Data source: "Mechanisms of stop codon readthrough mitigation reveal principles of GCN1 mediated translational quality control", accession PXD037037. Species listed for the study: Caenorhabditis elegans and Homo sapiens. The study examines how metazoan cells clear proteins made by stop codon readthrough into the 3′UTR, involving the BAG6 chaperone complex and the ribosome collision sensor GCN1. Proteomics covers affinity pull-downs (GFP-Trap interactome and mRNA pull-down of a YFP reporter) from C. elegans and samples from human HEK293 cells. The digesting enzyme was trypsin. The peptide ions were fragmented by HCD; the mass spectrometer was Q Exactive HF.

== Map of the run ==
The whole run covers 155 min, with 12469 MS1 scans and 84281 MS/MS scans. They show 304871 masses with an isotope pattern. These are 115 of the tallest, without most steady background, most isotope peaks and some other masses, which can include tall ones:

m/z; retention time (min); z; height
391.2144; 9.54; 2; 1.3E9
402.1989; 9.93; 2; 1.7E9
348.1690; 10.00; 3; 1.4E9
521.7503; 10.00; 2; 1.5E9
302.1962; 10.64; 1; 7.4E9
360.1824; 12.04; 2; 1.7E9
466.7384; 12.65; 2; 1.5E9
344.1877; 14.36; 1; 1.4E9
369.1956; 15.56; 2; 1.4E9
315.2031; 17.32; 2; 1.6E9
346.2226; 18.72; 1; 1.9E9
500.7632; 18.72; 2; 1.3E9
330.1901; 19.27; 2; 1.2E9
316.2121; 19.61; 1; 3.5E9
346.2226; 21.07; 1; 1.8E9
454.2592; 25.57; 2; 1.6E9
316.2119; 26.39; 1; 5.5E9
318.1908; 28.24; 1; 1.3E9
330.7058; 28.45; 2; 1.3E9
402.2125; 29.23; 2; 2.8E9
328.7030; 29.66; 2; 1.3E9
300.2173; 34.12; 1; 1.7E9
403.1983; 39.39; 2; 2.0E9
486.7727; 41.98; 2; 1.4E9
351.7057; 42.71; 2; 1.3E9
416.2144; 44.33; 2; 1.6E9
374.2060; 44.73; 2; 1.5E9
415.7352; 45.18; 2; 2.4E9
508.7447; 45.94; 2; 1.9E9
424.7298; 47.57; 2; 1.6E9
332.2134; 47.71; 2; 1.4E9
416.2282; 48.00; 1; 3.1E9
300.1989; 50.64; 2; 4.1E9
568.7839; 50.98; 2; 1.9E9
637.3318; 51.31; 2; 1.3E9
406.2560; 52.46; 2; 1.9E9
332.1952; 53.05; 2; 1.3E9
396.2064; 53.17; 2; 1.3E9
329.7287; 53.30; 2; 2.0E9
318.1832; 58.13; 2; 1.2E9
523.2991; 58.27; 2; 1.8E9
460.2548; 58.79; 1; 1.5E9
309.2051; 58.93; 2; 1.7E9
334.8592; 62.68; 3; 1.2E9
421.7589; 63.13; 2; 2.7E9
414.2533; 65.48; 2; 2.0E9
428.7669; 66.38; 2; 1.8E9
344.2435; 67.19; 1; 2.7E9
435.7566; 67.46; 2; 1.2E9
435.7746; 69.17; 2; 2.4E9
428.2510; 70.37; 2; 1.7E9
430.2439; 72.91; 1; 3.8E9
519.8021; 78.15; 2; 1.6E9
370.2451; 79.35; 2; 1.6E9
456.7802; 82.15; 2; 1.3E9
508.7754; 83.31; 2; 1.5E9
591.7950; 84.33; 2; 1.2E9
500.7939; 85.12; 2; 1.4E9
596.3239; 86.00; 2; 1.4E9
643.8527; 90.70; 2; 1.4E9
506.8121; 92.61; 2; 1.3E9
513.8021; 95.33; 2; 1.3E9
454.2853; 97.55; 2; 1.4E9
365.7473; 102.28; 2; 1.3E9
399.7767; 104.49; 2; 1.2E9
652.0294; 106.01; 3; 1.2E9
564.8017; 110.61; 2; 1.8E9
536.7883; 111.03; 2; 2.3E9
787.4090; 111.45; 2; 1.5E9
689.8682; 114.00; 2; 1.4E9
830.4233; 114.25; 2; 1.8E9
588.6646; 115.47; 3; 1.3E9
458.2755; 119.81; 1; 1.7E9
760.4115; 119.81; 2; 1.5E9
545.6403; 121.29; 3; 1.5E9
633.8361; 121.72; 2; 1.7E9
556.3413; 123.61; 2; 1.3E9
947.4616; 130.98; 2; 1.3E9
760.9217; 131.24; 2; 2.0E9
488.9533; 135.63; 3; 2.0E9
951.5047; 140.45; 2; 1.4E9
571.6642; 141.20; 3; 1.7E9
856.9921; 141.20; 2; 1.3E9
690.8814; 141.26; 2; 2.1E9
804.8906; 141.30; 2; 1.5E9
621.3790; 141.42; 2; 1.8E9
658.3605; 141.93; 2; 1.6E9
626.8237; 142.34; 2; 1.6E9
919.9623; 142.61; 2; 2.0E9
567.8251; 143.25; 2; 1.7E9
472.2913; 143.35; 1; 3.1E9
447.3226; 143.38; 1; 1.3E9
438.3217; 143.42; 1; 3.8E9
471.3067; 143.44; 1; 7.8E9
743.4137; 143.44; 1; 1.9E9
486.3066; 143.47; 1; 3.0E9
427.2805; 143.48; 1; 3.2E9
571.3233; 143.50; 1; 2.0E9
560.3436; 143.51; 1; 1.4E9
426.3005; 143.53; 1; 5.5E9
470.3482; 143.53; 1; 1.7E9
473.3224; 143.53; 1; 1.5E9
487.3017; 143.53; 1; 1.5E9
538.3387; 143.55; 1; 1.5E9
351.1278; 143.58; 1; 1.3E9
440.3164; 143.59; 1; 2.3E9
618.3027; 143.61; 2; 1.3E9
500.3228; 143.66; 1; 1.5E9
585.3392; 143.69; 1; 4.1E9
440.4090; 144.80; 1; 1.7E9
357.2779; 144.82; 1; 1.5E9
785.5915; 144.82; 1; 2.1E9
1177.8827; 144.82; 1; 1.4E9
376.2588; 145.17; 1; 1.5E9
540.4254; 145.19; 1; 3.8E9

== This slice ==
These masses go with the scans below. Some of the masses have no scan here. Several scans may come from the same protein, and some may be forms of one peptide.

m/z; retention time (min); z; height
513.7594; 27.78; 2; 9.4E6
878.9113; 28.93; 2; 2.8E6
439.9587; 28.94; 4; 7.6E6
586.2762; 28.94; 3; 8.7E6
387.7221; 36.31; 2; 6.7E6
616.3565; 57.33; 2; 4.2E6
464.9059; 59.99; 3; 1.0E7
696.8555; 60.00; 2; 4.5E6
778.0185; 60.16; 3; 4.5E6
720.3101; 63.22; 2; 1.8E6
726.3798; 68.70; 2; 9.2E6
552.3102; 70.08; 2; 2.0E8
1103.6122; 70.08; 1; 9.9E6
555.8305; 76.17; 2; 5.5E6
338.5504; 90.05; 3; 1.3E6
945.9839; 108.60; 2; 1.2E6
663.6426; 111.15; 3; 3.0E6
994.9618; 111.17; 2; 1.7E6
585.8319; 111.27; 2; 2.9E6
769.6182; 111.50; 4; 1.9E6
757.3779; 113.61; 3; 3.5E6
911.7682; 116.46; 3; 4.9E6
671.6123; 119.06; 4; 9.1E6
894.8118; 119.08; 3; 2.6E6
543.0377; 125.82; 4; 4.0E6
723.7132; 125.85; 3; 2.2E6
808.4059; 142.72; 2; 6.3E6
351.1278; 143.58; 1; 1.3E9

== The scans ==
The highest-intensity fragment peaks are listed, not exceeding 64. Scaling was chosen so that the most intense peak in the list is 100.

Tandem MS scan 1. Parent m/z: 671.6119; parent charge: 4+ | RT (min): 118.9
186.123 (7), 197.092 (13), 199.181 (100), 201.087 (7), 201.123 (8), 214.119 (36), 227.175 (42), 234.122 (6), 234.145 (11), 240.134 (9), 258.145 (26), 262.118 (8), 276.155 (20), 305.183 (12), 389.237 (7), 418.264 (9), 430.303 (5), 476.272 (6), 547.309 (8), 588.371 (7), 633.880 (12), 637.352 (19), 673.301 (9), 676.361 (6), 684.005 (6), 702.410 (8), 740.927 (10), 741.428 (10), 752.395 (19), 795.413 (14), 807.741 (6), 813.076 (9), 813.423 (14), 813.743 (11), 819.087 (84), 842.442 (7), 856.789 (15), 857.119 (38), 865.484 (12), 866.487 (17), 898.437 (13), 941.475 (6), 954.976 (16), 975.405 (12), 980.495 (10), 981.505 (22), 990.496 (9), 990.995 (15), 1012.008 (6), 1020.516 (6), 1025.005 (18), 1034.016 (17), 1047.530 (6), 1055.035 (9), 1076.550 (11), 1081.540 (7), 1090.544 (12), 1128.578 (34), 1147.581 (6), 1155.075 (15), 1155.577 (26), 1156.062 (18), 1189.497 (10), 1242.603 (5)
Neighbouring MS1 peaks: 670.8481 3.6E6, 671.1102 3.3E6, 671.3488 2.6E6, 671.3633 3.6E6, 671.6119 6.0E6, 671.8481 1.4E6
Matched peaks: 276.155 -> y2+ | 389.237 -> y3+ | 476.272 -> y4+ | 547.309 -> y5+ | 633.880 -> y11++ | 740.927 -> y13++ | 637.352 -> y17+++ | 752.395 -> y20+++ | 795.413 -> y21+++ | 819.087 -> y22+++ | 856.789 -> y23+++ | 227.175 -> b2+ | 258.145 -> y2-H2O+ | 981.505 -> b9-H2O+ | 199.181 -> a2+ | 201.087 -> int(AE) | 201.123 -> int(TV) | 741.428 -> y13++ iso1 | 857.119 -> y23+++ iso1
Top hit: LLAETEDARSDVDRHLTVIASLEK picked at isotope +2 [90%]

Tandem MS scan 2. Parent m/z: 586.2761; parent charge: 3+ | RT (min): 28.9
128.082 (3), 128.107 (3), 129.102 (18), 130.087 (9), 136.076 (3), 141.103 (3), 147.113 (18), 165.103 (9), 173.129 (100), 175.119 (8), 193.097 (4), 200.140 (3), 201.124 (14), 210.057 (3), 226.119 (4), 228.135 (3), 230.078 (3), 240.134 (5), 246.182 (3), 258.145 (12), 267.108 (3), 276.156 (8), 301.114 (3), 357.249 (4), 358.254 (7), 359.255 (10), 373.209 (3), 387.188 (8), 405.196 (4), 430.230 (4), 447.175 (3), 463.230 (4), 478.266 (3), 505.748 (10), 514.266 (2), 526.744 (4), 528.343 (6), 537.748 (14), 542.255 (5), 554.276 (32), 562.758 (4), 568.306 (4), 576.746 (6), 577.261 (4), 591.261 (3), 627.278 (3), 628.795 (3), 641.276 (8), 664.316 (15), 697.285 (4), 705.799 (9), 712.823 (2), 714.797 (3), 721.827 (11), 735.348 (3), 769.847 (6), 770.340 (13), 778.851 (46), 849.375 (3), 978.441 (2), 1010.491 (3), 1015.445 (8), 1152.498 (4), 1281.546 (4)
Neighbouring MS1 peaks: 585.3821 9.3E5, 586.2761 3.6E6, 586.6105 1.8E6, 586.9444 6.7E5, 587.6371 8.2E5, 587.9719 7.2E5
Matched peaks: 147.113 -> y1+ | 276.156 -> y2+ | 405.196 -> y3+ | 542.255 -> y4+ | 514.266 -> y8++ | 628.795 -> y10++ | 664.316 -> y11++ | 721.827 -> y12++ | 778.851 -> y13++ | 201.124 -> b2+ | 129.102 -> y1-H2O+ | 130.087 -> y1-NH3+ | 258.145 -> y2-H2O+ | 387.188 -> y3-H2O+ | 1010.491 -> y8-NH3+ | 505.748 -> y8-NH3++ | 712.823 -> y12-H2O++ | 769.847 -> y13-H2O++ | 770.340 -> y13-NH3++ | 173.129 -> a2+ | 200.140 -> int(LN-CO) | 228.135 -> int(LN) | 230.078 -> int(ND) | 267.108 -> int(EH) | 301.114 -> int(NDA)
Top hit: SLNDANDRLSEHEEK [99%]

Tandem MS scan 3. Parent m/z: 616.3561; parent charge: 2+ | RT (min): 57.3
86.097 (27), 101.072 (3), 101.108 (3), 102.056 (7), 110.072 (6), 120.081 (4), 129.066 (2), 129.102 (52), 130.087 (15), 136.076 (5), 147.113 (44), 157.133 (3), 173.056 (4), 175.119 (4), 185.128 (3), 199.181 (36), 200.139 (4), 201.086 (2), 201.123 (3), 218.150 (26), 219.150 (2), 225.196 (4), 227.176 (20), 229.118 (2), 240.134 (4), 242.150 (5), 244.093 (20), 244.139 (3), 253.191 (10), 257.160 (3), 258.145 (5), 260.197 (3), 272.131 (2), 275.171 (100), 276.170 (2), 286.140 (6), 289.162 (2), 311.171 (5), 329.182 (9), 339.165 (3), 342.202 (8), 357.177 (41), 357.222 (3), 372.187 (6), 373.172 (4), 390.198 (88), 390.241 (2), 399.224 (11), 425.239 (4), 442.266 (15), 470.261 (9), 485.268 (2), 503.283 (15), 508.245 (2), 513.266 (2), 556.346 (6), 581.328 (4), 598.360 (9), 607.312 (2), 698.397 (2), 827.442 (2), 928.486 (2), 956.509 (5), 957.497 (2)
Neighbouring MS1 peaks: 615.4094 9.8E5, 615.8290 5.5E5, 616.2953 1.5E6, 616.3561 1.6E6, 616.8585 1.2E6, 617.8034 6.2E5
Matched peaks: 147.113 -> y1+ | 556.346 -> y5+ | 276.170 -> b2+ | 129.102 -> y1-H2O+ | 130.087 -> y1-NH3+ | 442.266 -> y4-NH3+ | 470.261 -> y9-NH3++ | 357.222 -> b3-H2O+ | 101.108 -> a1+ | 102.056 -> imm(E) | 120.081 -> imm(F)
Top hit: KFVETAPVNVK [55%]

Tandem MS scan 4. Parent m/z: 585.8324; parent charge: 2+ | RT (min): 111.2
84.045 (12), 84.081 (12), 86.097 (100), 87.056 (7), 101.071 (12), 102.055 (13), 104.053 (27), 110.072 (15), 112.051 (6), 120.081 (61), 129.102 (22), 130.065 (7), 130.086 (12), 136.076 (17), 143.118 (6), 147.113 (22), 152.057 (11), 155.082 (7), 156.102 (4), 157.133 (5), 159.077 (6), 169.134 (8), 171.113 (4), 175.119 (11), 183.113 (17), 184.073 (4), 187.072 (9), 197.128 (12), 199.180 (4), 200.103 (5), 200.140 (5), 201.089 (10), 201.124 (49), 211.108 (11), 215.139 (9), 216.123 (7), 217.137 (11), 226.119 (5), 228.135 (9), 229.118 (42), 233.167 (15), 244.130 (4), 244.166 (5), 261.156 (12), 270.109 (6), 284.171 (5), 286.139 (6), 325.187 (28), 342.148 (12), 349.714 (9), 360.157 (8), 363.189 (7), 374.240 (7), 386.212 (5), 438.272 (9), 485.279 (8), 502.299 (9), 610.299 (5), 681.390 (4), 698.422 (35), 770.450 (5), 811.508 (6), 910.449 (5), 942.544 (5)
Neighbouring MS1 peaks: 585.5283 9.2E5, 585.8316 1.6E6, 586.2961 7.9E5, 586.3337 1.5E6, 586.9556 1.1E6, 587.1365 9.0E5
Matched peaks: 147.113 -> y1+ | 261.156 -> y2+ | 374.240 -> y3+ | 502.299 -> y4+ | 698.422 -> y6+ | 349.714 -> y6++ | 811.508 -> y7+ | 942.544 -> y8+ | 229.118 -> b2+ | 360.157 -> b3+ | 129.102 -> y1-H2O+ | 130.086 -> y1-NH3+ | 244.130 -> y2-NH3+ | 681.390 -> y6-NH3+ | 211.108 -> b2-H2O+ | 342.148 -> b3-H2O+ | 102.055 -> a1+ | 201.124 -> a2+ | 169.134 -> int(PV-CO) | 197.128 -> int(PV) | 200.140 -> int(VQ-CO) | 228.135 -> int(VQ) | 325.187 -> int(PVQ) | 438.272 -> int(LPVQ) | 84.045 -> imm(E-H2O) | 84.081 -> imm(K-NH3) | 86.097 -> imm(L/I) | 87.056 -> imm(N) | 101.071 -> imm(Q) | 104.053 -> imm(M)
Top hit: EVMLPVQLNK [99%]

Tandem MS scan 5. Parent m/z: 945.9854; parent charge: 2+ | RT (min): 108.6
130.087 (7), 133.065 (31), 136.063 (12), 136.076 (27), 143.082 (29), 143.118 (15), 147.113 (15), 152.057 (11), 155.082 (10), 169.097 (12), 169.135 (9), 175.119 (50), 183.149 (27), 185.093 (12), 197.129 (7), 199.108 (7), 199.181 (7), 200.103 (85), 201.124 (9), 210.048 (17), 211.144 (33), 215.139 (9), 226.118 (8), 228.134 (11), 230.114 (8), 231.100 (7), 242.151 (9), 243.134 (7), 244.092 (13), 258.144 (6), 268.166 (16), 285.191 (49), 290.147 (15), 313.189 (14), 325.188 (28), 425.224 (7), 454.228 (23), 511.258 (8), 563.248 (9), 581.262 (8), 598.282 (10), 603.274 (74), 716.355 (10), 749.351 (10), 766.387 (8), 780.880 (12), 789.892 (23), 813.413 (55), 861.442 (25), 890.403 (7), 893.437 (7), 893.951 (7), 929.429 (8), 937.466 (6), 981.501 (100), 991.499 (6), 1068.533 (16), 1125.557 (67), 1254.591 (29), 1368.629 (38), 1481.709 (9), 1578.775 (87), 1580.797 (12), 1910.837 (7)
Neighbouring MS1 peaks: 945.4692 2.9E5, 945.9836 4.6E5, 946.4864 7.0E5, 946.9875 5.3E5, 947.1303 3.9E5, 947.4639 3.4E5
Matched peaks: 175.119 -> y1+ | 290.147 -> y2+ | 603.274 -> y5+ | 716.355 -> y6+ | 813.413 -> y7+ | 981.501 -> y9+ | 1068.533 -> y10+ | 1125.557 -> y11+ | 1254.591 -> y12+ | 1368.629 -> y13+ | 1481.709 -> y14+ | 1578.775 -> y15+ | 789.892 -> y15++ | 143.082 -> b2+ | 200.103 -> b3+ | 313.189 -> b4+ | 780.880 -> y15-H2O++ | 893.437 -> b10-NH3+ | 285.191 -> a4+ | 937.466 -> precursor-NH3++ | 169.097 -> int(PA) | 183.149 -> int(LP-CO) | 185.093 -> int(SP) | 211.144 -> int(LP) | 228.134 -> int(LN) | 242.151 -> int(AGL) | 244.092 -> int(NE) | 268.166 -> int(GLP) | 325.188 -> int(PLN) | 454.228 -> int(PLNE) | 598.282 -> int(PLNEGS)
Top hit: AAGLPLNEGSPAPLPSEDR [99%]

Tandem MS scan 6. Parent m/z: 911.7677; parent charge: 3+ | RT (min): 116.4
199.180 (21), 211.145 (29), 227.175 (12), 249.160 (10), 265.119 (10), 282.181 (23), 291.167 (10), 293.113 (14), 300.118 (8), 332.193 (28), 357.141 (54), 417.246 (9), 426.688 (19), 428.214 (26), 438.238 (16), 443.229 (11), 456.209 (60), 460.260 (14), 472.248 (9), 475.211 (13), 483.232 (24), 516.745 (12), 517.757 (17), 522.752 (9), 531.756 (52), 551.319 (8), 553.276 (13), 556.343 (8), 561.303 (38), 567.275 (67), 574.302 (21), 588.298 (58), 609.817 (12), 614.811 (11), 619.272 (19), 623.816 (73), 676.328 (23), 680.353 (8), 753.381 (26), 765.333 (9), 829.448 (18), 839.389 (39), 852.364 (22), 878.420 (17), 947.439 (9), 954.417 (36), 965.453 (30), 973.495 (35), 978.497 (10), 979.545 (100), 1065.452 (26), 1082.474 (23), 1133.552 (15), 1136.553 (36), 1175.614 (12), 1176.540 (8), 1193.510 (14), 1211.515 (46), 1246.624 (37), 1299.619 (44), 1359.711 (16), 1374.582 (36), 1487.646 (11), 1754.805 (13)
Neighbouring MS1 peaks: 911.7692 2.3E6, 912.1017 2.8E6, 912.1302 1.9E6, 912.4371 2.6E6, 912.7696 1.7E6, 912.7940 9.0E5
Matched peaks: 332.193 -> y3+ | 561.303 -> y5+ | 676.328 -> y6+ | 839.389 -> y7+ | 954.417 -> y8+ | 1082.474 -> y9+ | 1211.515 -> y10+ | 1374.582 -> y11+ | 211.145 -> b2+ | 878.420 -> b7+ | 965.453 -> b8+ | 483.232 -> b8++ | 531.756 -> b9++ | 588.298 -> b10++ | 1246.624 -> b11+ | 623.816 -> b11++ | 1359.711 -> b12+ | 680.353 -> b12++ | 443.229 -> y4-NH3+ | 1065.452 -> y9-NH3+ | 1193.510 -> y10-H2O+ | 947.439 -> b8-H2O+ | 522.752 -> b9-H2O++ | 614.811 -> b11-H2O++ | 753.381 -> b13-NH3++ | 265.119 -> int(YE-CO) | 282.181 -> int(PLA) | 293.113 -> int(YE) | 765.333 -> int(PLC(+57.02)EQH)
Top hit: IPLC(+57.02)EQHSPLALYEQDYDTQGQK [99%]

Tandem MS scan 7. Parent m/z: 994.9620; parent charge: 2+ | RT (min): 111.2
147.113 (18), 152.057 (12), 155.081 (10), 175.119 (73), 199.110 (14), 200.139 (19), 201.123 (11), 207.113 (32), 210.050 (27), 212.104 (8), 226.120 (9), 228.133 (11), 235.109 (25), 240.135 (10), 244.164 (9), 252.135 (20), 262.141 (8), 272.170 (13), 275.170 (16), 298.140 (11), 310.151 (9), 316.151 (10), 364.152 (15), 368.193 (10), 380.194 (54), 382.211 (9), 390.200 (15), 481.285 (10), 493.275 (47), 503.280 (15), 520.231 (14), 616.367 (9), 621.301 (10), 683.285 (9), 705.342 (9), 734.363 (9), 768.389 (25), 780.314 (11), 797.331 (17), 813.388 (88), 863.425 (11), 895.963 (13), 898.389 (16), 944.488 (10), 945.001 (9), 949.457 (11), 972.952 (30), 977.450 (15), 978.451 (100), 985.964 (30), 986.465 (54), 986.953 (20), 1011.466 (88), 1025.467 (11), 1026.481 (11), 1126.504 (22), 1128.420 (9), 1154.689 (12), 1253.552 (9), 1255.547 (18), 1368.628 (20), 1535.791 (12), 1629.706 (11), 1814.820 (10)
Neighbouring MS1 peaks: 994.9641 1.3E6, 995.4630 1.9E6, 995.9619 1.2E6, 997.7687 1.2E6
Matched peaks: 175.119 -> y1+ | 520.231 -> y4+ | 683.285 -> y5+ | 797.331 -> y6+ | 898.389 -> y7+ | 1011.466 -> y8+ | 1126.504 -> y9+ | 1255.547 -> y10+ | 1368.628 -> y11+ | 813.388 -> y13++ | 235.109 -> b2+ | 364.152 -> b3+ | 621.301 -> b5+ | 863.425 -> b7+ | 978.451 -> b8+ | 1629.706 -> b13+ | 1814.820 -> b15+ | 780.314 -> y6-NH3+ | 207.113 -> a2+ | 985.964 -> precursor-H2O++ | 986.465 -> precursor-NH3++
Top hit: SFETRLEDLTNYC(+57.02)GQR [99%]

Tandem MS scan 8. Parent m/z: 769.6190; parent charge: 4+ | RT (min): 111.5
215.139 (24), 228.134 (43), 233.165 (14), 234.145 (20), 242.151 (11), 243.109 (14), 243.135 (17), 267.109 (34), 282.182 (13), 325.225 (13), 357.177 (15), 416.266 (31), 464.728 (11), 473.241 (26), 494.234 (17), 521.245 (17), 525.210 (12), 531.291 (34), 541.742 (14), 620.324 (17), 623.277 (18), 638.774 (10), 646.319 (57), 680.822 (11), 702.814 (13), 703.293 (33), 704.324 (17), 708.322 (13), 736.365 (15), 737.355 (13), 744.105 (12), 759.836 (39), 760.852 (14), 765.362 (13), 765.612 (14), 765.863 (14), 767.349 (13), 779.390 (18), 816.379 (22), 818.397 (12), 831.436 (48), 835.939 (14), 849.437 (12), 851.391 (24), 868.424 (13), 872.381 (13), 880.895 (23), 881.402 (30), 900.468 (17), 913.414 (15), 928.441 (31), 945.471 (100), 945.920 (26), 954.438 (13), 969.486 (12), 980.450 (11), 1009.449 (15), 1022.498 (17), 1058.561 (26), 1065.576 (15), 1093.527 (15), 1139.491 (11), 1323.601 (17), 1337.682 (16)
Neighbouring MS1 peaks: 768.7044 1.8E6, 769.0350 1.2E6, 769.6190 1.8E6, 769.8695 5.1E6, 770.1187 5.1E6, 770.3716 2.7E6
Matched peaks: 416.266 -> y3+ | 531.291 -> y4+ | 646.319 -> y5+ | 831.436 -> y7+ | 945.471 -> y8+ | 473.241 -> y8++ | 1058.561 -> y9+ | 779.390 -> y13++ | 835.939 -> y14++ | 900.468 -> y15++ | 818.397 -> y20+++ | 228.134 -> b2+ | 357.177 -> b3+ | 494.234 -> b4+ | 623.277 -> b5+ | 736.365 -> b6+ | 851.391 -> b7+ | 1139.491 -> b9+ | 638.774 -> b10++ | 703.293 -> b11++ | 759.836 -> b12++ | 816.379 -> b13++ | 880.895 -> b14++ | 1009.449 -> b16++ | 928.441 -> y8-NH3+ | 464.728 -> y8-NH3++ | 872.381 -> b14-NH3++ | 765.362 -> precursor-NH3++++ | 215.139 -> int(LE-CO) | 242.151 -> int(QI) | 243.135 -> int(LE) | 267.109 -> int(EH) | 765.612 -> precursor-NH3++++ iso1 | 765.863 -> precursor-NH3++++ iso2 | 881.402 -> b14++ iso1
Top hit: NLEHELDQC(+57.02)HELLEEQINGKDDIQR [99%]

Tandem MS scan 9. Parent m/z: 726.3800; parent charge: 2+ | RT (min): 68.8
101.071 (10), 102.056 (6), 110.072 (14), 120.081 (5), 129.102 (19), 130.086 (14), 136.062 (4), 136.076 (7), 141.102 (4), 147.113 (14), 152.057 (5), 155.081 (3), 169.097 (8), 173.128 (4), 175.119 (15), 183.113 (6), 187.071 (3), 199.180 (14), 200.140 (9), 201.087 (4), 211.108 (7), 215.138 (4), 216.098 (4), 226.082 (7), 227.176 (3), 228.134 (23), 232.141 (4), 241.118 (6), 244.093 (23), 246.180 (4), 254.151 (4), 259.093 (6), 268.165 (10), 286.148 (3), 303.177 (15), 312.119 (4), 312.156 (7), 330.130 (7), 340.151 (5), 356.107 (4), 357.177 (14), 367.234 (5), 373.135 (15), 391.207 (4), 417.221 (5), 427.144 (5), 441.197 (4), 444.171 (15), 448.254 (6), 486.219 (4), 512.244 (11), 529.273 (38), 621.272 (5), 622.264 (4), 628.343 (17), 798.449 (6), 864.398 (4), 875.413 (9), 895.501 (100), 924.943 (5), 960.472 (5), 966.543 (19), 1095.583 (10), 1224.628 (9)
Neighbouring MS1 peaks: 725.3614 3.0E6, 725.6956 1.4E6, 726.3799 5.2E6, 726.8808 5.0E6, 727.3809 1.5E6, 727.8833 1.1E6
Matched peaks: 175.119 -> y1+ | 303.177 -> y2+ | 529.273 -> y4+ | 628.343 -> y5+ | 798.449 -> y7+ | 895.501 -> y8+ | 448.254 -> y8++ | 966.543 -> y9+ | 1095.583 -> y10+ | 1224.628 -> y11+ | 228.134 -> b2+ | 357.177 -> b3+ | 486.219 -> b4+ | 286.148 -> y2-NH3+ | 512.244 -> y4-NH3+ | 211.108 -> b2-NH3+ | 340.151 -> b3-NH3+ | 200.140 -> a2+ | 141.102 -> int(AP-CO) | 169.097 -> int(AP) | 201.087 -> int(EA) | 216.098 -> int(NE-CO) | 226.082 -> int(NE-H2O) | 244.093 -> int(NE) | 259.093 -> int(EE) | 268.165 -> int(PAV) | 312.119 -> int(EEA-H2O) | 330.130 -> int(EEA) | 367.234 -> int(PAVV) | 373.135 -> int(NEE) | 444.171 -> int(NEEA) | 101.071 -> imm(Q) | 102.056 -> imm(E)
Top hit: INEEAPAVVPEQR [99%]

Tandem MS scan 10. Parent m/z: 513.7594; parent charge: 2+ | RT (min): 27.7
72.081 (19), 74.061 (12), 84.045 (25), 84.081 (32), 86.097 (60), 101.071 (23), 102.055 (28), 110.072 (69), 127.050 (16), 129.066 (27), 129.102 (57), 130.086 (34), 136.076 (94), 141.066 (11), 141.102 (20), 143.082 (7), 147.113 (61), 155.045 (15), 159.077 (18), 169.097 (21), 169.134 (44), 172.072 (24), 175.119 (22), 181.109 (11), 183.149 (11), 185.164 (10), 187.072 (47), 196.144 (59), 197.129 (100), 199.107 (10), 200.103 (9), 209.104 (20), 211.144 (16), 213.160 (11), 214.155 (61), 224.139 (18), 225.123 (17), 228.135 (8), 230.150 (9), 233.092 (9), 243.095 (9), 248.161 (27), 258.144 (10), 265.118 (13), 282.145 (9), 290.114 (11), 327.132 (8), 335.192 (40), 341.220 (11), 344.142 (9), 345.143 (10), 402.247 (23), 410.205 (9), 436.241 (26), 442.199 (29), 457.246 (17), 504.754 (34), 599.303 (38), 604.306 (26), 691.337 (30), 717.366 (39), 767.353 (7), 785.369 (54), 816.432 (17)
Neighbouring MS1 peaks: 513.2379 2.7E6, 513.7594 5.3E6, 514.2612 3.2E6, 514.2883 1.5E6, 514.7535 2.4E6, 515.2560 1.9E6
Matched peaks: 147.113 -> y1+ | 248.161 -> y2+ | 335.192 -> y3+ | 436.241 -> y4+ | 599.303 -> y5+ | 785.369 -> y7+ | 129.102 -> y1-H2O+ | 130.086 -> y1-NH3+ | 230.150 -> y2-H2O+ | 767.353 -> y7-H2O+ | 224.139 -> b2-H2O+ | 225.123 -> b2-NH3+ | 282.145 -> b3-NH3+ | 410.205 -> b4-H2O+ | 101.071 -> a1+ | 214.155 -> a2+ | 504.754 -> precursor-H2O++ | 74.061 -> imm(T) | 84.045 -> imm(E-H2O) | 84.081 -> imm(K-NH3) | 86.097 -> imm(L/I) | 102.055 -> imm(E) | 136.076 -> imm(Y)
Top hit: QIGEYTSTK [99%]

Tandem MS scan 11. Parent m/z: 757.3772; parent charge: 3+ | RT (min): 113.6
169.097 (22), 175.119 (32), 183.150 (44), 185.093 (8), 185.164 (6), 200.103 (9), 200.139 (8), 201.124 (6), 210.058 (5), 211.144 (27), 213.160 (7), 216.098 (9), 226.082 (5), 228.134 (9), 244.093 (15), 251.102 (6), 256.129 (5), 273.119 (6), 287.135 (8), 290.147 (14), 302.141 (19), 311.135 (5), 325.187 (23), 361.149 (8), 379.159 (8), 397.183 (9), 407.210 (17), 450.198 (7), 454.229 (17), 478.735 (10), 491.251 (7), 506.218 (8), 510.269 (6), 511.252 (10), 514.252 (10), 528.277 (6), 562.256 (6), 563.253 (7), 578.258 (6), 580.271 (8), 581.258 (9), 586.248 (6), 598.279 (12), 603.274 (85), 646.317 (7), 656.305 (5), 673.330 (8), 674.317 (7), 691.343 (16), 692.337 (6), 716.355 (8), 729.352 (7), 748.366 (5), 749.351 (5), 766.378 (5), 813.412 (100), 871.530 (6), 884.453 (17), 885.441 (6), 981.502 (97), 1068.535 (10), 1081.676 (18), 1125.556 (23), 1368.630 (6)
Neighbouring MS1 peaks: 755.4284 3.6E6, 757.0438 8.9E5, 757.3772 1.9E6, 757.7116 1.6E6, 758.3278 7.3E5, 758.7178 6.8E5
Matched peaks: 175.119 -> y1+ | 290.147 -> y2+ | 506.218 -> y4+ | 603.274 -> y5+ | 302.141 -> y5++ | 716.355 -> y6+ | 813.412 -> y7+ | 407.210 -> y7++ | 884.453 -> y8+ | 981.502 -> y9+ | 491.251 -> y9++ | 1068.535 -> y10+ | 1125.556 -> y11+ | 1368.630 -> y13+ | 251.102 -> b2+ | 379.159 -> b3+ | 450.198 -> b4+ | 578.258 -> b6+ | 691.343 -> b7+ | 273.119 -> y2-NH3+ | 586.248 -> y5-NH3+ | 361.149 -> b3-H2O+ | 673.330 -> b7-H2O+ | 674.317 -> b7-NH3+ | 169.097 -> int(PA) | 183.150 -> int(LP-CO) | 185.093 -> int(SP) | 200.103 -> int(QA) | 200.139 -> int(LN-CO) | 211.144 -> int(LP) | 216.098 -> int(SQ) | 226.082 -> int(NE-H2O) | 228.134 -> int(LN) | 244.093 -> int(NE) | 256.129 -> int(SPA) | 287.135 -> int(SQA) | 325.187 -> int(PLN) | 454.229 -> int(PLNE) | 511.252 -> int(PLNEG)
Top hit: YSQAAGLPLNEGSPAPLPSEDR picked at isotope +1 [99%]

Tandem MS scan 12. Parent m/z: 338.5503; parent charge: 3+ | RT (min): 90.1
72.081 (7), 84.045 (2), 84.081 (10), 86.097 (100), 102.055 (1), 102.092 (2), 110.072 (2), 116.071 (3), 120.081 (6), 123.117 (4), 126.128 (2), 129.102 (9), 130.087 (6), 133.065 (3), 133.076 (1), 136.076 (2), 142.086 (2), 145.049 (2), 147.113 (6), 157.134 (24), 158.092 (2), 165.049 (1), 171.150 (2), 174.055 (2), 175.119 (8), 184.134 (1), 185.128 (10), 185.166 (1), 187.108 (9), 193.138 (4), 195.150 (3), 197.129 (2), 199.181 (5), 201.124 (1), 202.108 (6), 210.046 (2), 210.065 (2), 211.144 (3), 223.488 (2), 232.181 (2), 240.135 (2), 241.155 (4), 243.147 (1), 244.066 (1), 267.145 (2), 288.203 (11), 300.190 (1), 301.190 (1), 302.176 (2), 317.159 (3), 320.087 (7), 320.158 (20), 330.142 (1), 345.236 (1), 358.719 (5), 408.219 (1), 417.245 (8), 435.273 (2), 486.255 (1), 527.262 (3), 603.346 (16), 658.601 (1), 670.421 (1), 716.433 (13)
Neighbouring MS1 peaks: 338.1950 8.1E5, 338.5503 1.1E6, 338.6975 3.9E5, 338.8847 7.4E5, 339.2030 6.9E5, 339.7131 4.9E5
Matched peaks: 175.119 -> y1+ | 288.203 -> y2+ | 417.245 -> y3+ | 603.346 -> y4+ | 302.176 -> y4++ | 716.433 -> y5+ | 358.719 -> y5++ | 185.128 -> b2+ | 158.092 -> y1-NH3+ | 157.134 -> a2+ | 300.190 -> int(IK(+58.01)) | 84.045 -> imm(E-H2O) | 86.097 -> imm(L/I) | 102.055 -> imm(E)
Top hit: IAIIK(+58.01)EIR [75%]

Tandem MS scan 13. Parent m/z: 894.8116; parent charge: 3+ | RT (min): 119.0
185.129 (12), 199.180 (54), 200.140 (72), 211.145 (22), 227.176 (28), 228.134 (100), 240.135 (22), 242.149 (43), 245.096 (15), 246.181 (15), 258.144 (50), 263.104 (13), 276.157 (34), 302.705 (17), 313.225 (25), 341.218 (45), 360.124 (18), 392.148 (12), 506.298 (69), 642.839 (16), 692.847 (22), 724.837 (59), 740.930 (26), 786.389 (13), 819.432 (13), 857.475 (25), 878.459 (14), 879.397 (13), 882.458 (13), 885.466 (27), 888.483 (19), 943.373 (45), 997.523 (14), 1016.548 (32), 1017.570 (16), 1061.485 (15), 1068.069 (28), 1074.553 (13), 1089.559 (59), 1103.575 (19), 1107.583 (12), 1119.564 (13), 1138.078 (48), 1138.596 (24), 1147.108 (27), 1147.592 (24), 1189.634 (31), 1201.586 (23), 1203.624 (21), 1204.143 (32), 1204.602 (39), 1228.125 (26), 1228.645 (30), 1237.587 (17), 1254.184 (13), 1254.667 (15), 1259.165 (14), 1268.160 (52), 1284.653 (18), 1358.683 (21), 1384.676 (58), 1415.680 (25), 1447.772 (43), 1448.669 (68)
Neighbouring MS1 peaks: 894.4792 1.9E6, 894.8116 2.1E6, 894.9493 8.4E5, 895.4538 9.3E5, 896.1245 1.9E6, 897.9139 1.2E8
Matched peaks: 276.157 -> y2+ | 740.930 -> y13++ | 1228.125 -> y22++ | 1284.653 -> y23++ | 227.176 -> b2+ | 1201.586 -> b11+ | 1415.680 -> b13+ | 786.389 -> b14++ | 1068.069 -> b19++ | 1103.575 -> b20++ | 1147.108 -> b21++ | 1203.624 -> b22++ | 1268.160 -> b23++ | 258.144 -> y2-H2O+ | 1119.564 -> y20-NH3++ | 1138.078 -> b21-H2O++ | 1138.596 -> b21-NH3++ | 1259.165 -> b23-H2O++ | 199.180 -> a2+ | 888.483 -> precursor-H2O+++
Top hit: LLAETEDARSDVDRHLTVIASLEK picked at isotope +1 [90%]

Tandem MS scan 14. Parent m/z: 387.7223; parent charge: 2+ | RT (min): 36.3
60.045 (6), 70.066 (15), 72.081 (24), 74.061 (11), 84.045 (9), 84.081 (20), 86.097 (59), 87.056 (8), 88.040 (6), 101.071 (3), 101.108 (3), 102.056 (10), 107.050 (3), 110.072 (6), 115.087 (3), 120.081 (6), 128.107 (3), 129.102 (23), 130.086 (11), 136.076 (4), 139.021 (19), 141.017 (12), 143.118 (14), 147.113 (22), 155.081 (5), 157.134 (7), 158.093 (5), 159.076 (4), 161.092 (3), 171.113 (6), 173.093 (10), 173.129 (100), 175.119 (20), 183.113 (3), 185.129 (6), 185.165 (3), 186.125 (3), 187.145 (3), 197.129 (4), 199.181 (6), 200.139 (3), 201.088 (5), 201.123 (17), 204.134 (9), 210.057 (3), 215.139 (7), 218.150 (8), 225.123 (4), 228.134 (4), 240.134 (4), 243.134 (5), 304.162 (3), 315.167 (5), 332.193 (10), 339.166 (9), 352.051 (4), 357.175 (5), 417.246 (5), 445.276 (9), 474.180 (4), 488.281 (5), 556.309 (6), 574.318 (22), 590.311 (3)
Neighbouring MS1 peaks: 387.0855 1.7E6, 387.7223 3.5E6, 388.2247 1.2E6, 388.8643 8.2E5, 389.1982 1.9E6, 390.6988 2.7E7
Matched peaks: 147.113 -> y1+ | 218.150 -> y2+ | 332.193 -> y3+ | 445.276 -> y4+ | 574.318 -> y5+ | 201.123 -> b2+ | 129.102 -> y1-H2O+ | 130.086 -> y1-NH3+ | 200.139 -> y2-H2O+ | 315.167 -> y3-NH3+ | 556.309 -> y5-H2O+ | 183.113 -> b2-H2O+ | 60.045 -> a1+ | 173.129 -> a2+ | 215.139 -> int(LE-CO) | 225.123 -> int(LE-H2O) | 228.134 -> int(LN) | 243.134 -> int(LE) | 339.166 -> int(ELN-H2O) | 357.175 -> int(ELN) | 84.045 -> imm(E-H2O) | 84.081 -> imm(K-NH3) | 86.097 -> imm(L/I) | 87.056 -> imm(N) | 101.108 -> imm(K) | 102.056 -> imm(E)
Top hit: SLELNAK [90%]; TVELQGK [5%]
Different peptides fit this precursor.

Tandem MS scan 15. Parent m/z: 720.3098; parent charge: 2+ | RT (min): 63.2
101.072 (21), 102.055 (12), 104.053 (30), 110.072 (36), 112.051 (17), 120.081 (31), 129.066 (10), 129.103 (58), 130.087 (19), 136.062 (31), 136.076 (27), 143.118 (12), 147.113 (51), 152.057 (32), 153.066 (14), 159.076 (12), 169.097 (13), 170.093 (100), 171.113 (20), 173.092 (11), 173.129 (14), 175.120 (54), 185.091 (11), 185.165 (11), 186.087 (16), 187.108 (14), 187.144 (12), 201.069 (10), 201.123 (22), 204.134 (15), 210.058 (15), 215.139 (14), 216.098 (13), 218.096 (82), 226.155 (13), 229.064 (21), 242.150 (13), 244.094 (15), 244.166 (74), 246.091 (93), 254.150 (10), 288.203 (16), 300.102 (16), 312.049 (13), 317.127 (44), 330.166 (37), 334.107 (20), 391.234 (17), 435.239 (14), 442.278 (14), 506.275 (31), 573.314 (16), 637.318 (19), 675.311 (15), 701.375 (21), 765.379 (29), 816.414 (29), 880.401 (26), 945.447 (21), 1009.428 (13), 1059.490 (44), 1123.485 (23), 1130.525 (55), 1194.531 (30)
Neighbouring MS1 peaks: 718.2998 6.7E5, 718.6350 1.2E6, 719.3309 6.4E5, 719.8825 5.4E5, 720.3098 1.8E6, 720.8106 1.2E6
Matched peaks: 175.120 -> y1+ | 288.203 -> y2+ | 435.239 -> y3+ | 506.275 -> y4+ | 637.318 -> y5+ | 765.379 -> y6+ | 880.401 -> y7+ | 1123.485 -> y9+ | 1194.531 -> y10+ | 246.091 -> b2+ | 317.127 -> b3+ | 442.278 -> y4-CH4SO+ | 573.314 -> y5-CH4SO+ | 701.375 -> y6-CH4SO+ | 945.447 -> y8-CH4SO+ | 1059.490 -> y9-CH4SO+ | 1130.525 -> y10-CH4SO+ | 229.064 -> b2-NH3+ | 300.102 -> b3-NH3+ | 218.096 -> a2+ | 101.072 -> imm(Q) | 102.055 -> imm(E) | 104.053 -> imm(M)
Top hit: NMANEDQMAM(+15.99)IR [98%]

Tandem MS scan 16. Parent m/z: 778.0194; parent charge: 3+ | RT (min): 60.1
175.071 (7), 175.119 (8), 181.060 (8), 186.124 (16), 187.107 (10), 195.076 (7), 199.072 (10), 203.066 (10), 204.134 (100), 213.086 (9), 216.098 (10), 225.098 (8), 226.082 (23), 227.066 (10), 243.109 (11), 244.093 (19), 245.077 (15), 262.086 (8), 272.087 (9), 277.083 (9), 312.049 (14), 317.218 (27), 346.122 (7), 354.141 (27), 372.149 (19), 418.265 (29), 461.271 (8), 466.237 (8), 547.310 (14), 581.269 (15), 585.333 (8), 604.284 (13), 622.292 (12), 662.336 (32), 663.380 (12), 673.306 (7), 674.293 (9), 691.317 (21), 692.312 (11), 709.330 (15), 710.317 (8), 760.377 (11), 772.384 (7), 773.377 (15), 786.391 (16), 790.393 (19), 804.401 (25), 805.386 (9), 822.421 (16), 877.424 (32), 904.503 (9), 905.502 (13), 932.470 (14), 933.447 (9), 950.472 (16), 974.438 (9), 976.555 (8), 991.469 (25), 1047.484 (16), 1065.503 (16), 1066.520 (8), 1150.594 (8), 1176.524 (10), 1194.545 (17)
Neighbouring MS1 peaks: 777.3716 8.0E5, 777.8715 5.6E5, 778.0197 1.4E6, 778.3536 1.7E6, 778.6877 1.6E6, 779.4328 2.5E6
Matched peaks: 204.134 -> y2+ | 317.218 -> y3+ | 418.265 -> y4+ | 547.310 -> y5+ | 662.336 -> y6+ | 790.393 -> y7+ | 877.424 -> y8+ | 991.469 -> y9+ | 244.093 -> b2+ | 372.149 -> b3+ | 622.292 -> b5+ | 709.330 -> b6+ | 822.421 -> b7+ | 950.472 -> b8+ | 1065.503 -> b9+ | 1194.545 -> b10+ | 186.124 -> y2-H2O+ | 187.107 -> y2-NH3+ | 772.384 -> y7-H2O+ | 773.377 -> y7-NH3+ | 974.438 -> y9-NH3+ | 226.082 -> b2-H2O+ | 227.066 -> b2-NH3+ | 354.141 -> b3-H2O+ | 604.284 -> b5-H2O+ | 691.317 -> b6-H2O+ | 804.401 -> b7-H2O+ | 805.386 -> b7-NH3+ | 932.470 -> b8-H2O+ | 933.447 -> b8-NH3+ | 1047.484 -> b9-H2O+ | 1176.524 -> b10-H2O+ | 216.098 -> a2+ | 225.098 -> int(HS) | 243.109 -> int(NQ) | 245.077 -> int(DE) | 262.086 -> int(M(+15.99)N) | 277.083 -> int(EM(+15.99)) | 346.122 -> int(DET) | 466.237 -> int(QIHS)
Top hit: ENQIHSLQDEM(+15.99)NSQDETIGK [99%]

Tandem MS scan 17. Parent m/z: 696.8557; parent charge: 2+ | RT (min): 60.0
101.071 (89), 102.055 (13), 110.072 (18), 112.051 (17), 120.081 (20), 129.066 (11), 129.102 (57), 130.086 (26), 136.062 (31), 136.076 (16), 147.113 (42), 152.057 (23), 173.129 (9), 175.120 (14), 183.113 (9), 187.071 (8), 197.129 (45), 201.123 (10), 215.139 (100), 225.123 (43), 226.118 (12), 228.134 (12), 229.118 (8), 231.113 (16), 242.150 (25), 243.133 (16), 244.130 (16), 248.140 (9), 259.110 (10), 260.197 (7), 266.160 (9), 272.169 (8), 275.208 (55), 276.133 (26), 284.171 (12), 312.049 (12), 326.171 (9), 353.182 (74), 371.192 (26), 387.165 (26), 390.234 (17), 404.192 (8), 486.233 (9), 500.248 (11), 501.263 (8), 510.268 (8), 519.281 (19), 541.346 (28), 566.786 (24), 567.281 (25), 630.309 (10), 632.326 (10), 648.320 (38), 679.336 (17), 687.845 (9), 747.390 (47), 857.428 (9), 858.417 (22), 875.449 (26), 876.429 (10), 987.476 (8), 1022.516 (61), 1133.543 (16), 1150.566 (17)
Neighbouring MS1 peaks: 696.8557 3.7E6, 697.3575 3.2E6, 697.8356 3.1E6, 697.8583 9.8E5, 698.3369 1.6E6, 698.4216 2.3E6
Matched peaks: 147.113 -> y1+ | 275.208 -> y2+ | 390.234 -> y3+ | 519.281 -> y4+ | 648.320 -> y5+ | 747.390 -> y6+ | 875.449 -> y7+ | 1022.516 -> y8+ | 1150.566 -> y9+ | 632.326 -> y10++ | 243.133 -> b2+ | 371.192 -> b3+ | 129.102 -> y1-H2O+ | 130.086 -> y1-NH3+ | 501.263 -> y4-H2O+ | 630.309 -> y5-H2O+ | 857.428 -> y7-H2O+ | 858.417 -> y7-NH3+ | 1133.543 -> y9-NH3+ | 566.786 -> y9-H2O++ | 567.281 -> y9-NH3++ | 225.123 -> b2-H2O+ | 353.182 -> b3-H2O+ | 500.248 -> b4-H2O+ | 102.055 -> a1+ | 215.139 -> a2+ | 687.845 -> precursor-H2O++ | 201.123 -> int(VE-CO) | 228.134 -> int(QV) | 229.118 -> int(VE) | 242.150 -> int(LQ) | 244.130 -> int(DK) | 248.140 -> int(QF-CO) | 276.133 -> int(QF) | 404.192 -> int(QFQ) | 101.071 -> imm(Q) | 120.081 -> imm(F)
Top hit: ELQFQVEEDKK [99%]

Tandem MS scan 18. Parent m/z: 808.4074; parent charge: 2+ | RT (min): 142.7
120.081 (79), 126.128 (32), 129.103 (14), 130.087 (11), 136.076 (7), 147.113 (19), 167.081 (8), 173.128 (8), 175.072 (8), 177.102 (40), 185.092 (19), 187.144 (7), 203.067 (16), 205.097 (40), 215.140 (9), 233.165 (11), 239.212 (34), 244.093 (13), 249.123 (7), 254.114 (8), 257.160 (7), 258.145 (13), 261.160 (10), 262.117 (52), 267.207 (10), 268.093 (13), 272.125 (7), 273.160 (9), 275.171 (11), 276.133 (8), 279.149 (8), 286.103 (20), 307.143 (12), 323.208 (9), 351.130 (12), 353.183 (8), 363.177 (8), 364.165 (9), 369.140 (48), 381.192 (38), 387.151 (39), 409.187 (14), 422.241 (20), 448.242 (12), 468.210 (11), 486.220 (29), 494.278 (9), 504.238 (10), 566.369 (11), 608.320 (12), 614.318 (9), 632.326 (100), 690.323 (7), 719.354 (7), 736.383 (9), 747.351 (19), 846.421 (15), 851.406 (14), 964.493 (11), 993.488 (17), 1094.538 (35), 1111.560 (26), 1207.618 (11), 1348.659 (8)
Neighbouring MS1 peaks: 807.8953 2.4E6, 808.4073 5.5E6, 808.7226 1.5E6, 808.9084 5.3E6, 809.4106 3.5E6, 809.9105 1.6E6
Matched peaks: 147.113 -> y1+ | 448.242 -> y4+ | 632.326 -> y6+ | 747.351 -> y7+ | 846.421 -> y8+ | 993.488 -> y9+ | 1094.538 -> y10+ | 1207.618 -> y11+ | 205.097 -> b2+ | 262.117 -> b3+ | 409.187 -> b4+ | 129.103 -> y1-H2O+ | 130.087 -> y1-NH3+ | 614.318 -> y6-H2O+ | 177.102 -> a2+ | 381.192 -> a4+ | 167.081 -> int(PS-H2O) | 175.072 -> int(SS) | 185.092 -> int(PS) | 187.144 -> int(IT-CO) | 215.140 -> int(IT) | 233.165 -> int(FI-CO) | 249.123 -> int(TF) | 254.114 -> int(PSS-H2O) | 261.160 -> int(FI) | 272.125 -> int(PSS) | 387.151 -> int(DPSS) | 486.220 -> int(PSSVD) | 120.081 -> imm(F)
Top hit: GFGFITFVDPSSVDK [99%]

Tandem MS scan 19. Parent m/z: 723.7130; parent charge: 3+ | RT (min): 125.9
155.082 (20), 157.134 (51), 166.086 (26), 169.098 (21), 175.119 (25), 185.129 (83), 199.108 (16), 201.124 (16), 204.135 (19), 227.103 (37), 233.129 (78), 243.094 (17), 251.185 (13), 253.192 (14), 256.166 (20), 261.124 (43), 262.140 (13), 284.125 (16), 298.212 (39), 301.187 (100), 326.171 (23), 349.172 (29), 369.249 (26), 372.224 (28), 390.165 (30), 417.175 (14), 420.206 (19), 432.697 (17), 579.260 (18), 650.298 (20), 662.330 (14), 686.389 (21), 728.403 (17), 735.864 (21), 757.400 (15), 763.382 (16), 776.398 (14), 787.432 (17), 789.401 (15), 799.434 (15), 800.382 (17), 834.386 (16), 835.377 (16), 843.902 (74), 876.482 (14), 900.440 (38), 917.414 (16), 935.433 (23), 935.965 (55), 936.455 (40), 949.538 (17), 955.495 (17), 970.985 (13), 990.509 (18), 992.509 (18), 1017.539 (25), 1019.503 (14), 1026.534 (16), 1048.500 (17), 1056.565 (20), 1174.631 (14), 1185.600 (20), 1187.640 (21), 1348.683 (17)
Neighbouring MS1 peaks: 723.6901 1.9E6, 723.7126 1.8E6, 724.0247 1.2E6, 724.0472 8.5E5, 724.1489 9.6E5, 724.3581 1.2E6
Matched peaks: 262.140 -> y2+ | 349.172 -> y3+ | 420.206 -> y4+ | 662.330 -> y6+ | 955.495 -> y8+ | 1026.534 -> y9+ | 735.864 -> y13++ | 800.382 -> y14++ | 843.902 -> y15++ | 900.440 -> y16++ | 935.965 -> y17++ | 992.509 -> y18++ | 185.129 -> b2+ | 298.212 -> b3+ | 369.249 -> b4+ | 166.086 -> y3-H2O++ | 1019.503 -> y19-NH3++ | 157.134 -> a2+ | 256.166 -> int(AIA)
Top hit: LAIALSESEDLAHRIEASDK picked at isotope +1 [99%]

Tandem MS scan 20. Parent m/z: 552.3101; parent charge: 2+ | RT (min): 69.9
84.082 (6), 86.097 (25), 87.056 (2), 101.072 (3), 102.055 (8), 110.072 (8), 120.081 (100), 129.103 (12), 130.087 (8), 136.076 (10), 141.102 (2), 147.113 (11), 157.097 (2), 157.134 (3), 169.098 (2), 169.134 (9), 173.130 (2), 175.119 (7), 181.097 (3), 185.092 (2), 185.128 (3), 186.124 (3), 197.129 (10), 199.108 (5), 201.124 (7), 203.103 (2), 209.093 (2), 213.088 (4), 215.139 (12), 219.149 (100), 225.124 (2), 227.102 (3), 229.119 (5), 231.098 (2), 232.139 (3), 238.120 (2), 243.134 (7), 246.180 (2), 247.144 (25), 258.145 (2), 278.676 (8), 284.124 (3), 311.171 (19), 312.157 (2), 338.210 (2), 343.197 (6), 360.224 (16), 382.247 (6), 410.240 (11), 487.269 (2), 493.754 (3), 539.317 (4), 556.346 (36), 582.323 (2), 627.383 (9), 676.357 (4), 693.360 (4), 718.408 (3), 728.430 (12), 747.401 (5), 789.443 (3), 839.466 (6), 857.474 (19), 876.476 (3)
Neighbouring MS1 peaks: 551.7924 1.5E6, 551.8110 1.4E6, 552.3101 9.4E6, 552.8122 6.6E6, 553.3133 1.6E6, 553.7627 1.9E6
Matched peaks: 147.113 -> y1+ | 246.180 -> y2+ | 360.224 -> y3+ | 556.346 -> y5+ | 278.676 -> y5++ | 627.383 -> y6+ | 728.430 -> y7+ | 857.474 -> y8+ | 247.144 -> b2+ | 129.103 -> y1-H2O+ | 130.087 -> y1-NH3+ | 343.197 -> y3-NH3+ | 539.317 -> y5-NH3+ | 839.466 -> y8-H2O+ | 219.149 -> a2+ | 141.102 -> int(AP-CO) | 169.098 -> int(AP) | 169.134 -> int(PV-CO) | 197.129 -> int(PV) | 201.124 -> int(VE-CO) | 203.103 -> int(ET-CO) | 213.088 -> int(ET-H2O) | 229.119 -> int(VE) | 231.098 -> int(ET) | 311.171 -> int(PVN) | 410.240 -> int(PVNV) | 84.082 -> imm(K-NH3) | 87.056 -> imm(N) | 102.055 -> imm(E) | 120.081 -> imm(F)
Top hit: FVETAPVNVK [99%]

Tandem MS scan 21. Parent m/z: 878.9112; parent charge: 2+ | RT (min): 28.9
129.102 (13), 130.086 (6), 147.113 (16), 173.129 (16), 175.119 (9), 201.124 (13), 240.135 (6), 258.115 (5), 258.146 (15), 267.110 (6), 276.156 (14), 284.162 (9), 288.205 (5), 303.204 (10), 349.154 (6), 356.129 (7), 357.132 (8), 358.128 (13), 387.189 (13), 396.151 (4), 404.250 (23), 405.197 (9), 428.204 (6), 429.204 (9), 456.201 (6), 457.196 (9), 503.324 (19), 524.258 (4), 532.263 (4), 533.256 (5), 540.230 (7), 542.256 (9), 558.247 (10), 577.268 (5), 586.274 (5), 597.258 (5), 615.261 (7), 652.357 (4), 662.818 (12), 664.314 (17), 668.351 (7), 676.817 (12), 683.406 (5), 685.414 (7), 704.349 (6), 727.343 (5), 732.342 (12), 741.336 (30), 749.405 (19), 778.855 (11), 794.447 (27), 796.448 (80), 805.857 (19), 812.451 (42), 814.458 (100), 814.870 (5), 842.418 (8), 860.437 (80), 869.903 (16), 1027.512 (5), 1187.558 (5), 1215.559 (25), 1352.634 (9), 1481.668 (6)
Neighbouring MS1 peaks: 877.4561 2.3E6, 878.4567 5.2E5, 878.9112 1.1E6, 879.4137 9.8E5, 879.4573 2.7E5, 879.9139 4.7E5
Same neutral mass as scan 2, at another charge and at about the same time. The peaks in common include scan 2's b2+, y1+, y2+, y3+, y4+, y11++ and y13++.
Matched peaks: 147.113 -> y1+ | 276.156 -> y2+ | 405.197 -> y3+ | 542.256 -> y4+ | 1027.512 -> y8+ | 664.314 -> y11++ | 778.855 -> y13++ | 201.124 -> b2+ | 1215.559 -> b11+ | 1352.634 -> b12+ | 676.817 -> b12++ | 1481.668 -> b13+ | 741.336 -> b13++ | 805.857 -> b14++ | 129.102 -> y1-H2O+ | 130.086 -> y1-NH3+ | 258.146 -> y2-H2O+ | 387.189 -> y3-H2O+ | 597.258 -> b6-H2O+ | 732.342 -> b13-H2O++ | 173.129 -> a2+ | 869.903 -> precursor-H2O++ | 396.151 -> int(EHE)
Top hit: SLNDANDRLSEHEEK [99%]

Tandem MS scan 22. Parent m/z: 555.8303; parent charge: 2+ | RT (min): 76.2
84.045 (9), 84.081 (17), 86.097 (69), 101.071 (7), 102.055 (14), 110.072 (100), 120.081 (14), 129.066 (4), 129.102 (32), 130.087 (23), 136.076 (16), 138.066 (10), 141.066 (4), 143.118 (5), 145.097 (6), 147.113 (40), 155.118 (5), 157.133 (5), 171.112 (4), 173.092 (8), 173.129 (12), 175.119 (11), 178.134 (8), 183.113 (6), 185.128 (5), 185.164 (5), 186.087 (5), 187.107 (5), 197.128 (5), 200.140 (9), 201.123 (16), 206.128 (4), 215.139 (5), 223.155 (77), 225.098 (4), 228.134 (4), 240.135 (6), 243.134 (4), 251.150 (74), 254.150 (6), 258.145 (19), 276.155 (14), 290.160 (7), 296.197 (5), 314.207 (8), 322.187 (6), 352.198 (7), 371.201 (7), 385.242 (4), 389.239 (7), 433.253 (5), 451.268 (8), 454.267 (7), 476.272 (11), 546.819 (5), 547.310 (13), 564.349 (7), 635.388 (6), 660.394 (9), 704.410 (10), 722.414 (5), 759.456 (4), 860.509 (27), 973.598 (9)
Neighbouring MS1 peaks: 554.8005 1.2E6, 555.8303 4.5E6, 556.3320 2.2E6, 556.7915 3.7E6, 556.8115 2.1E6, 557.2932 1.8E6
Matched peaks: 147.113 -> y1+ | 276.155 -> y2+ | 389.239 -> y3+ | 476.272 -> y4+ | 547.310 -> y5+ | 660.394 -> y6+ | 759.456 -> y7+ | 860.509 -> y8+ | 973.598 -> y9+ | 251.150 -> b2+ | 352.198 -> b3+ | 451.268 -> b4+ | 564.349 -> b5+ | 635.388 -> b6+ | 722.414 -> b7+ | 129.102 -> y1-H2O+ | 130.087 -> y1-NH3+ | 258.145 -> y2-H2O+ | 322.187 -> y6-NH3++ | 433.253 -> b4-H2O+ | 704.410 -> b7-H2O+ | 223.155 -> a2+ | 546.819 -> precursor-H2O++ | 157.133 -> int(IA-CO) | 173.129 -> int(TV-CO) | 183.113 -> int(TV-H2O) | 185.128 -> int(IA) | 197.128 -> int(LT-H2O) | 201.123 -> int(TV) | 215.139 -> int(LT) | 243.134 -> int(LE) | 296.197 -> int(LTV-H2O) | 314.207 -> int(LTV) | 385.242 -> int(TVIA) | 84.045 -> imm(E-H2O) | 84.081 -> imm(K-NH3) | 86.097 -> imm(L/I) | 102.055 -> imm(E) | 110.072 -> imm(H)
Top hit: HLTVIASLEK [99%]

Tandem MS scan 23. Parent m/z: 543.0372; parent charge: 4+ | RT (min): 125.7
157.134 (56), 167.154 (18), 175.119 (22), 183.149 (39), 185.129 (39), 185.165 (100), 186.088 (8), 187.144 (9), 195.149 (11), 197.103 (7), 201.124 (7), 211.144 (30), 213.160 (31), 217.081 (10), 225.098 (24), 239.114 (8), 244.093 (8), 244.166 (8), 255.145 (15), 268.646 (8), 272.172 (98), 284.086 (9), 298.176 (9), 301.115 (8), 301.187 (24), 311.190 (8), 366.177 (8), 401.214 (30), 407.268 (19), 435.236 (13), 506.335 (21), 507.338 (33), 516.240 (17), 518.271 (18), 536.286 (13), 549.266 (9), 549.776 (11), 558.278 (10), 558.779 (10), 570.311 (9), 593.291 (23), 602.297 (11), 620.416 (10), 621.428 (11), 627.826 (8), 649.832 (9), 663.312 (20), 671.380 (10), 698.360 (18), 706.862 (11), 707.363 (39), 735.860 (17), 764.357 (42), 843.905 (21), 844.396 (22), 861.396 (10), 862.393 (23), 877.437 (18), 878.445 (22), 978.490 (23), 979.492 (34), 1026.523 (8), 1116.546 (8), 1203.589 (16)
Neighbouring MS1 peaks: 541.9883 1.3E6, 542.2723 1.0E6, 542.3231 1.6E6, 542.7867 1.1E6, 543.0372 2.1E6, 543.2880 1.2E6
Matched peaks: 1026.523 -> y9+ | 570.311 -> y10++ | 627.826 -> y11++ | 735.860 -> y13++ | 843.905 -> y15++ | 185.129 -> b2+ | 401.214 -> y7-NH3++ | 157.134 -> a2+
Top hit: LAIALSESEDLAHRIEASDK picked at isotope +1 [90%]

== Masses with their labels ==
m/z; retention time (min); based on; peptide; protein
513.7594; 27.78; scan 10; QIGEYTSTK; myo-1
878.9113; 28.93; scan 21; SLNDANDRLSEHEEK; myo-1
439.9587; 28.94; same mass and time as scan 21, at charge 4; SLNDANDRLSEHEEK; myo-1
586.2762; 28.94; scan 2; SLNDANDRLSEHEEK; myo-1
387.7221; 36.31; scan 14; SLELNAK; myo-1
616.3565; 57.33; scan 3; KFVETAPVNVK (uncertain); mrpl-12, if the peptide is right
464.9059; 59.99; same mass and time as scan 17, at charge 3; ELQFQVEEDKK; myo-1
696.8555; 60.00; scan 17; ELQFQVEEDKK; myo-1
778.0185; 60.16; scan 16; ENQIHSLQDEM(+15.99)NSQDETIGK; myo-1
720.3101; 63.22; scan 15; NMANEDQMAM(+15.99)IR; myo-1
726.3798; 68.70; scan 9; INEEAPAVVPEQR; kcc-2
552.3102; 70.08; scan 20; FVETAPVNVK; mrpl-12
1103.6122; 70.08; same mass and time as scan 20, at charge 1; FVETAPVNVK; mrpl-12
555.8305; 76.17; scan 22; HLTVIASLEK; myo-1
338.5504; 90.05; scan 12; IAIIK(+58.01)EIR (uncertain); mrpl-12, if the peptide is right
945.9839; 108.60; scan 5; AAGLPLNEGSPAPLPSEDR; mrpl-12
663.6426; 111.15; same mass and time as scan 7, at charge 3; SFETRLEDLTNYC(+57.02)GQR; DUF281 domain-containing protein (B1Q273)
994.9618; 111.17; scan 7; SFETRLEDLTNYC(+57.02)GQR; DUF281 domain-containing protein (B1Q273)
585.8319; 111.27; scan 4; EVMLPVQLNK; msi-1
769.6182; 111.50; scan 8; NLEHELDQC(+57.02)HELLEEQINGKDDIQR; myo-1
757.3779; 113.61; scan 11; YSQAAGLPLNEGSPAPLPSEDR picked at isotope +1; mrpl-12
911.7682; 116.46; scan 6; IPLC(+57.02)EQHSPLALYEQDYDTQGQK; kcc-2
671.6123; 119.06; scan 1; LLAETEDARSDVDRHLTVIASLEK picked at isotope +2; myo-1
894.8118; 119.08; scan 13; LLAETEDARSDVDRHLTVIASLEK picked at isotope +1; myo-1
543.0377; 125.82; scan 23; LAIALSESEDLAHRIEASDK picked at isotope +1; myo-1
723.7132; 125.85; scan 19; LAIALSESEDLAHRIEASDK picked at isotope +1; myo-1
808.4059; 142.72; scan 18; GFGFITFVDPSSVDK; msi-1
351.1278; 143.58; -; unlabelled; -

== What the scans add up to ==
- Scans 1, 2, 8, 10, 13, 14, 15, 16, 17, 19, 21, 22 and 23: 10 peptides of Myosin-1 (myo-1, P02567). These scans cover residues 925-939, 979-998, 1189-1200, 1276-1284, 1342-1366, 1428-1451, 1685-1704, 1792-1798 and 1856-1866 of its 1938 residues.
- Scans 4 and 18: 2 peptides of RNA-binding protein Musashi homolog 1 (msi-1, G5EFS2). These scans cover residues 87-101 and 213-222 of its 320 residues.
- Scans 5, 11 and 20: 3 peptides of Mitochondrial Ribosomal Protein, Large (mrpl-12, O18180). These scans cover residues 19-40 and 139-148 of its 173 residues. Scans 3 and 12 may belong here too.
- Scans 6 and 9: 2 peptides of K+/Cl-Cotransporter (kcc-2, H2KZC3). These scans cover residues 99-121 and 990-1002 of its 1129 residues.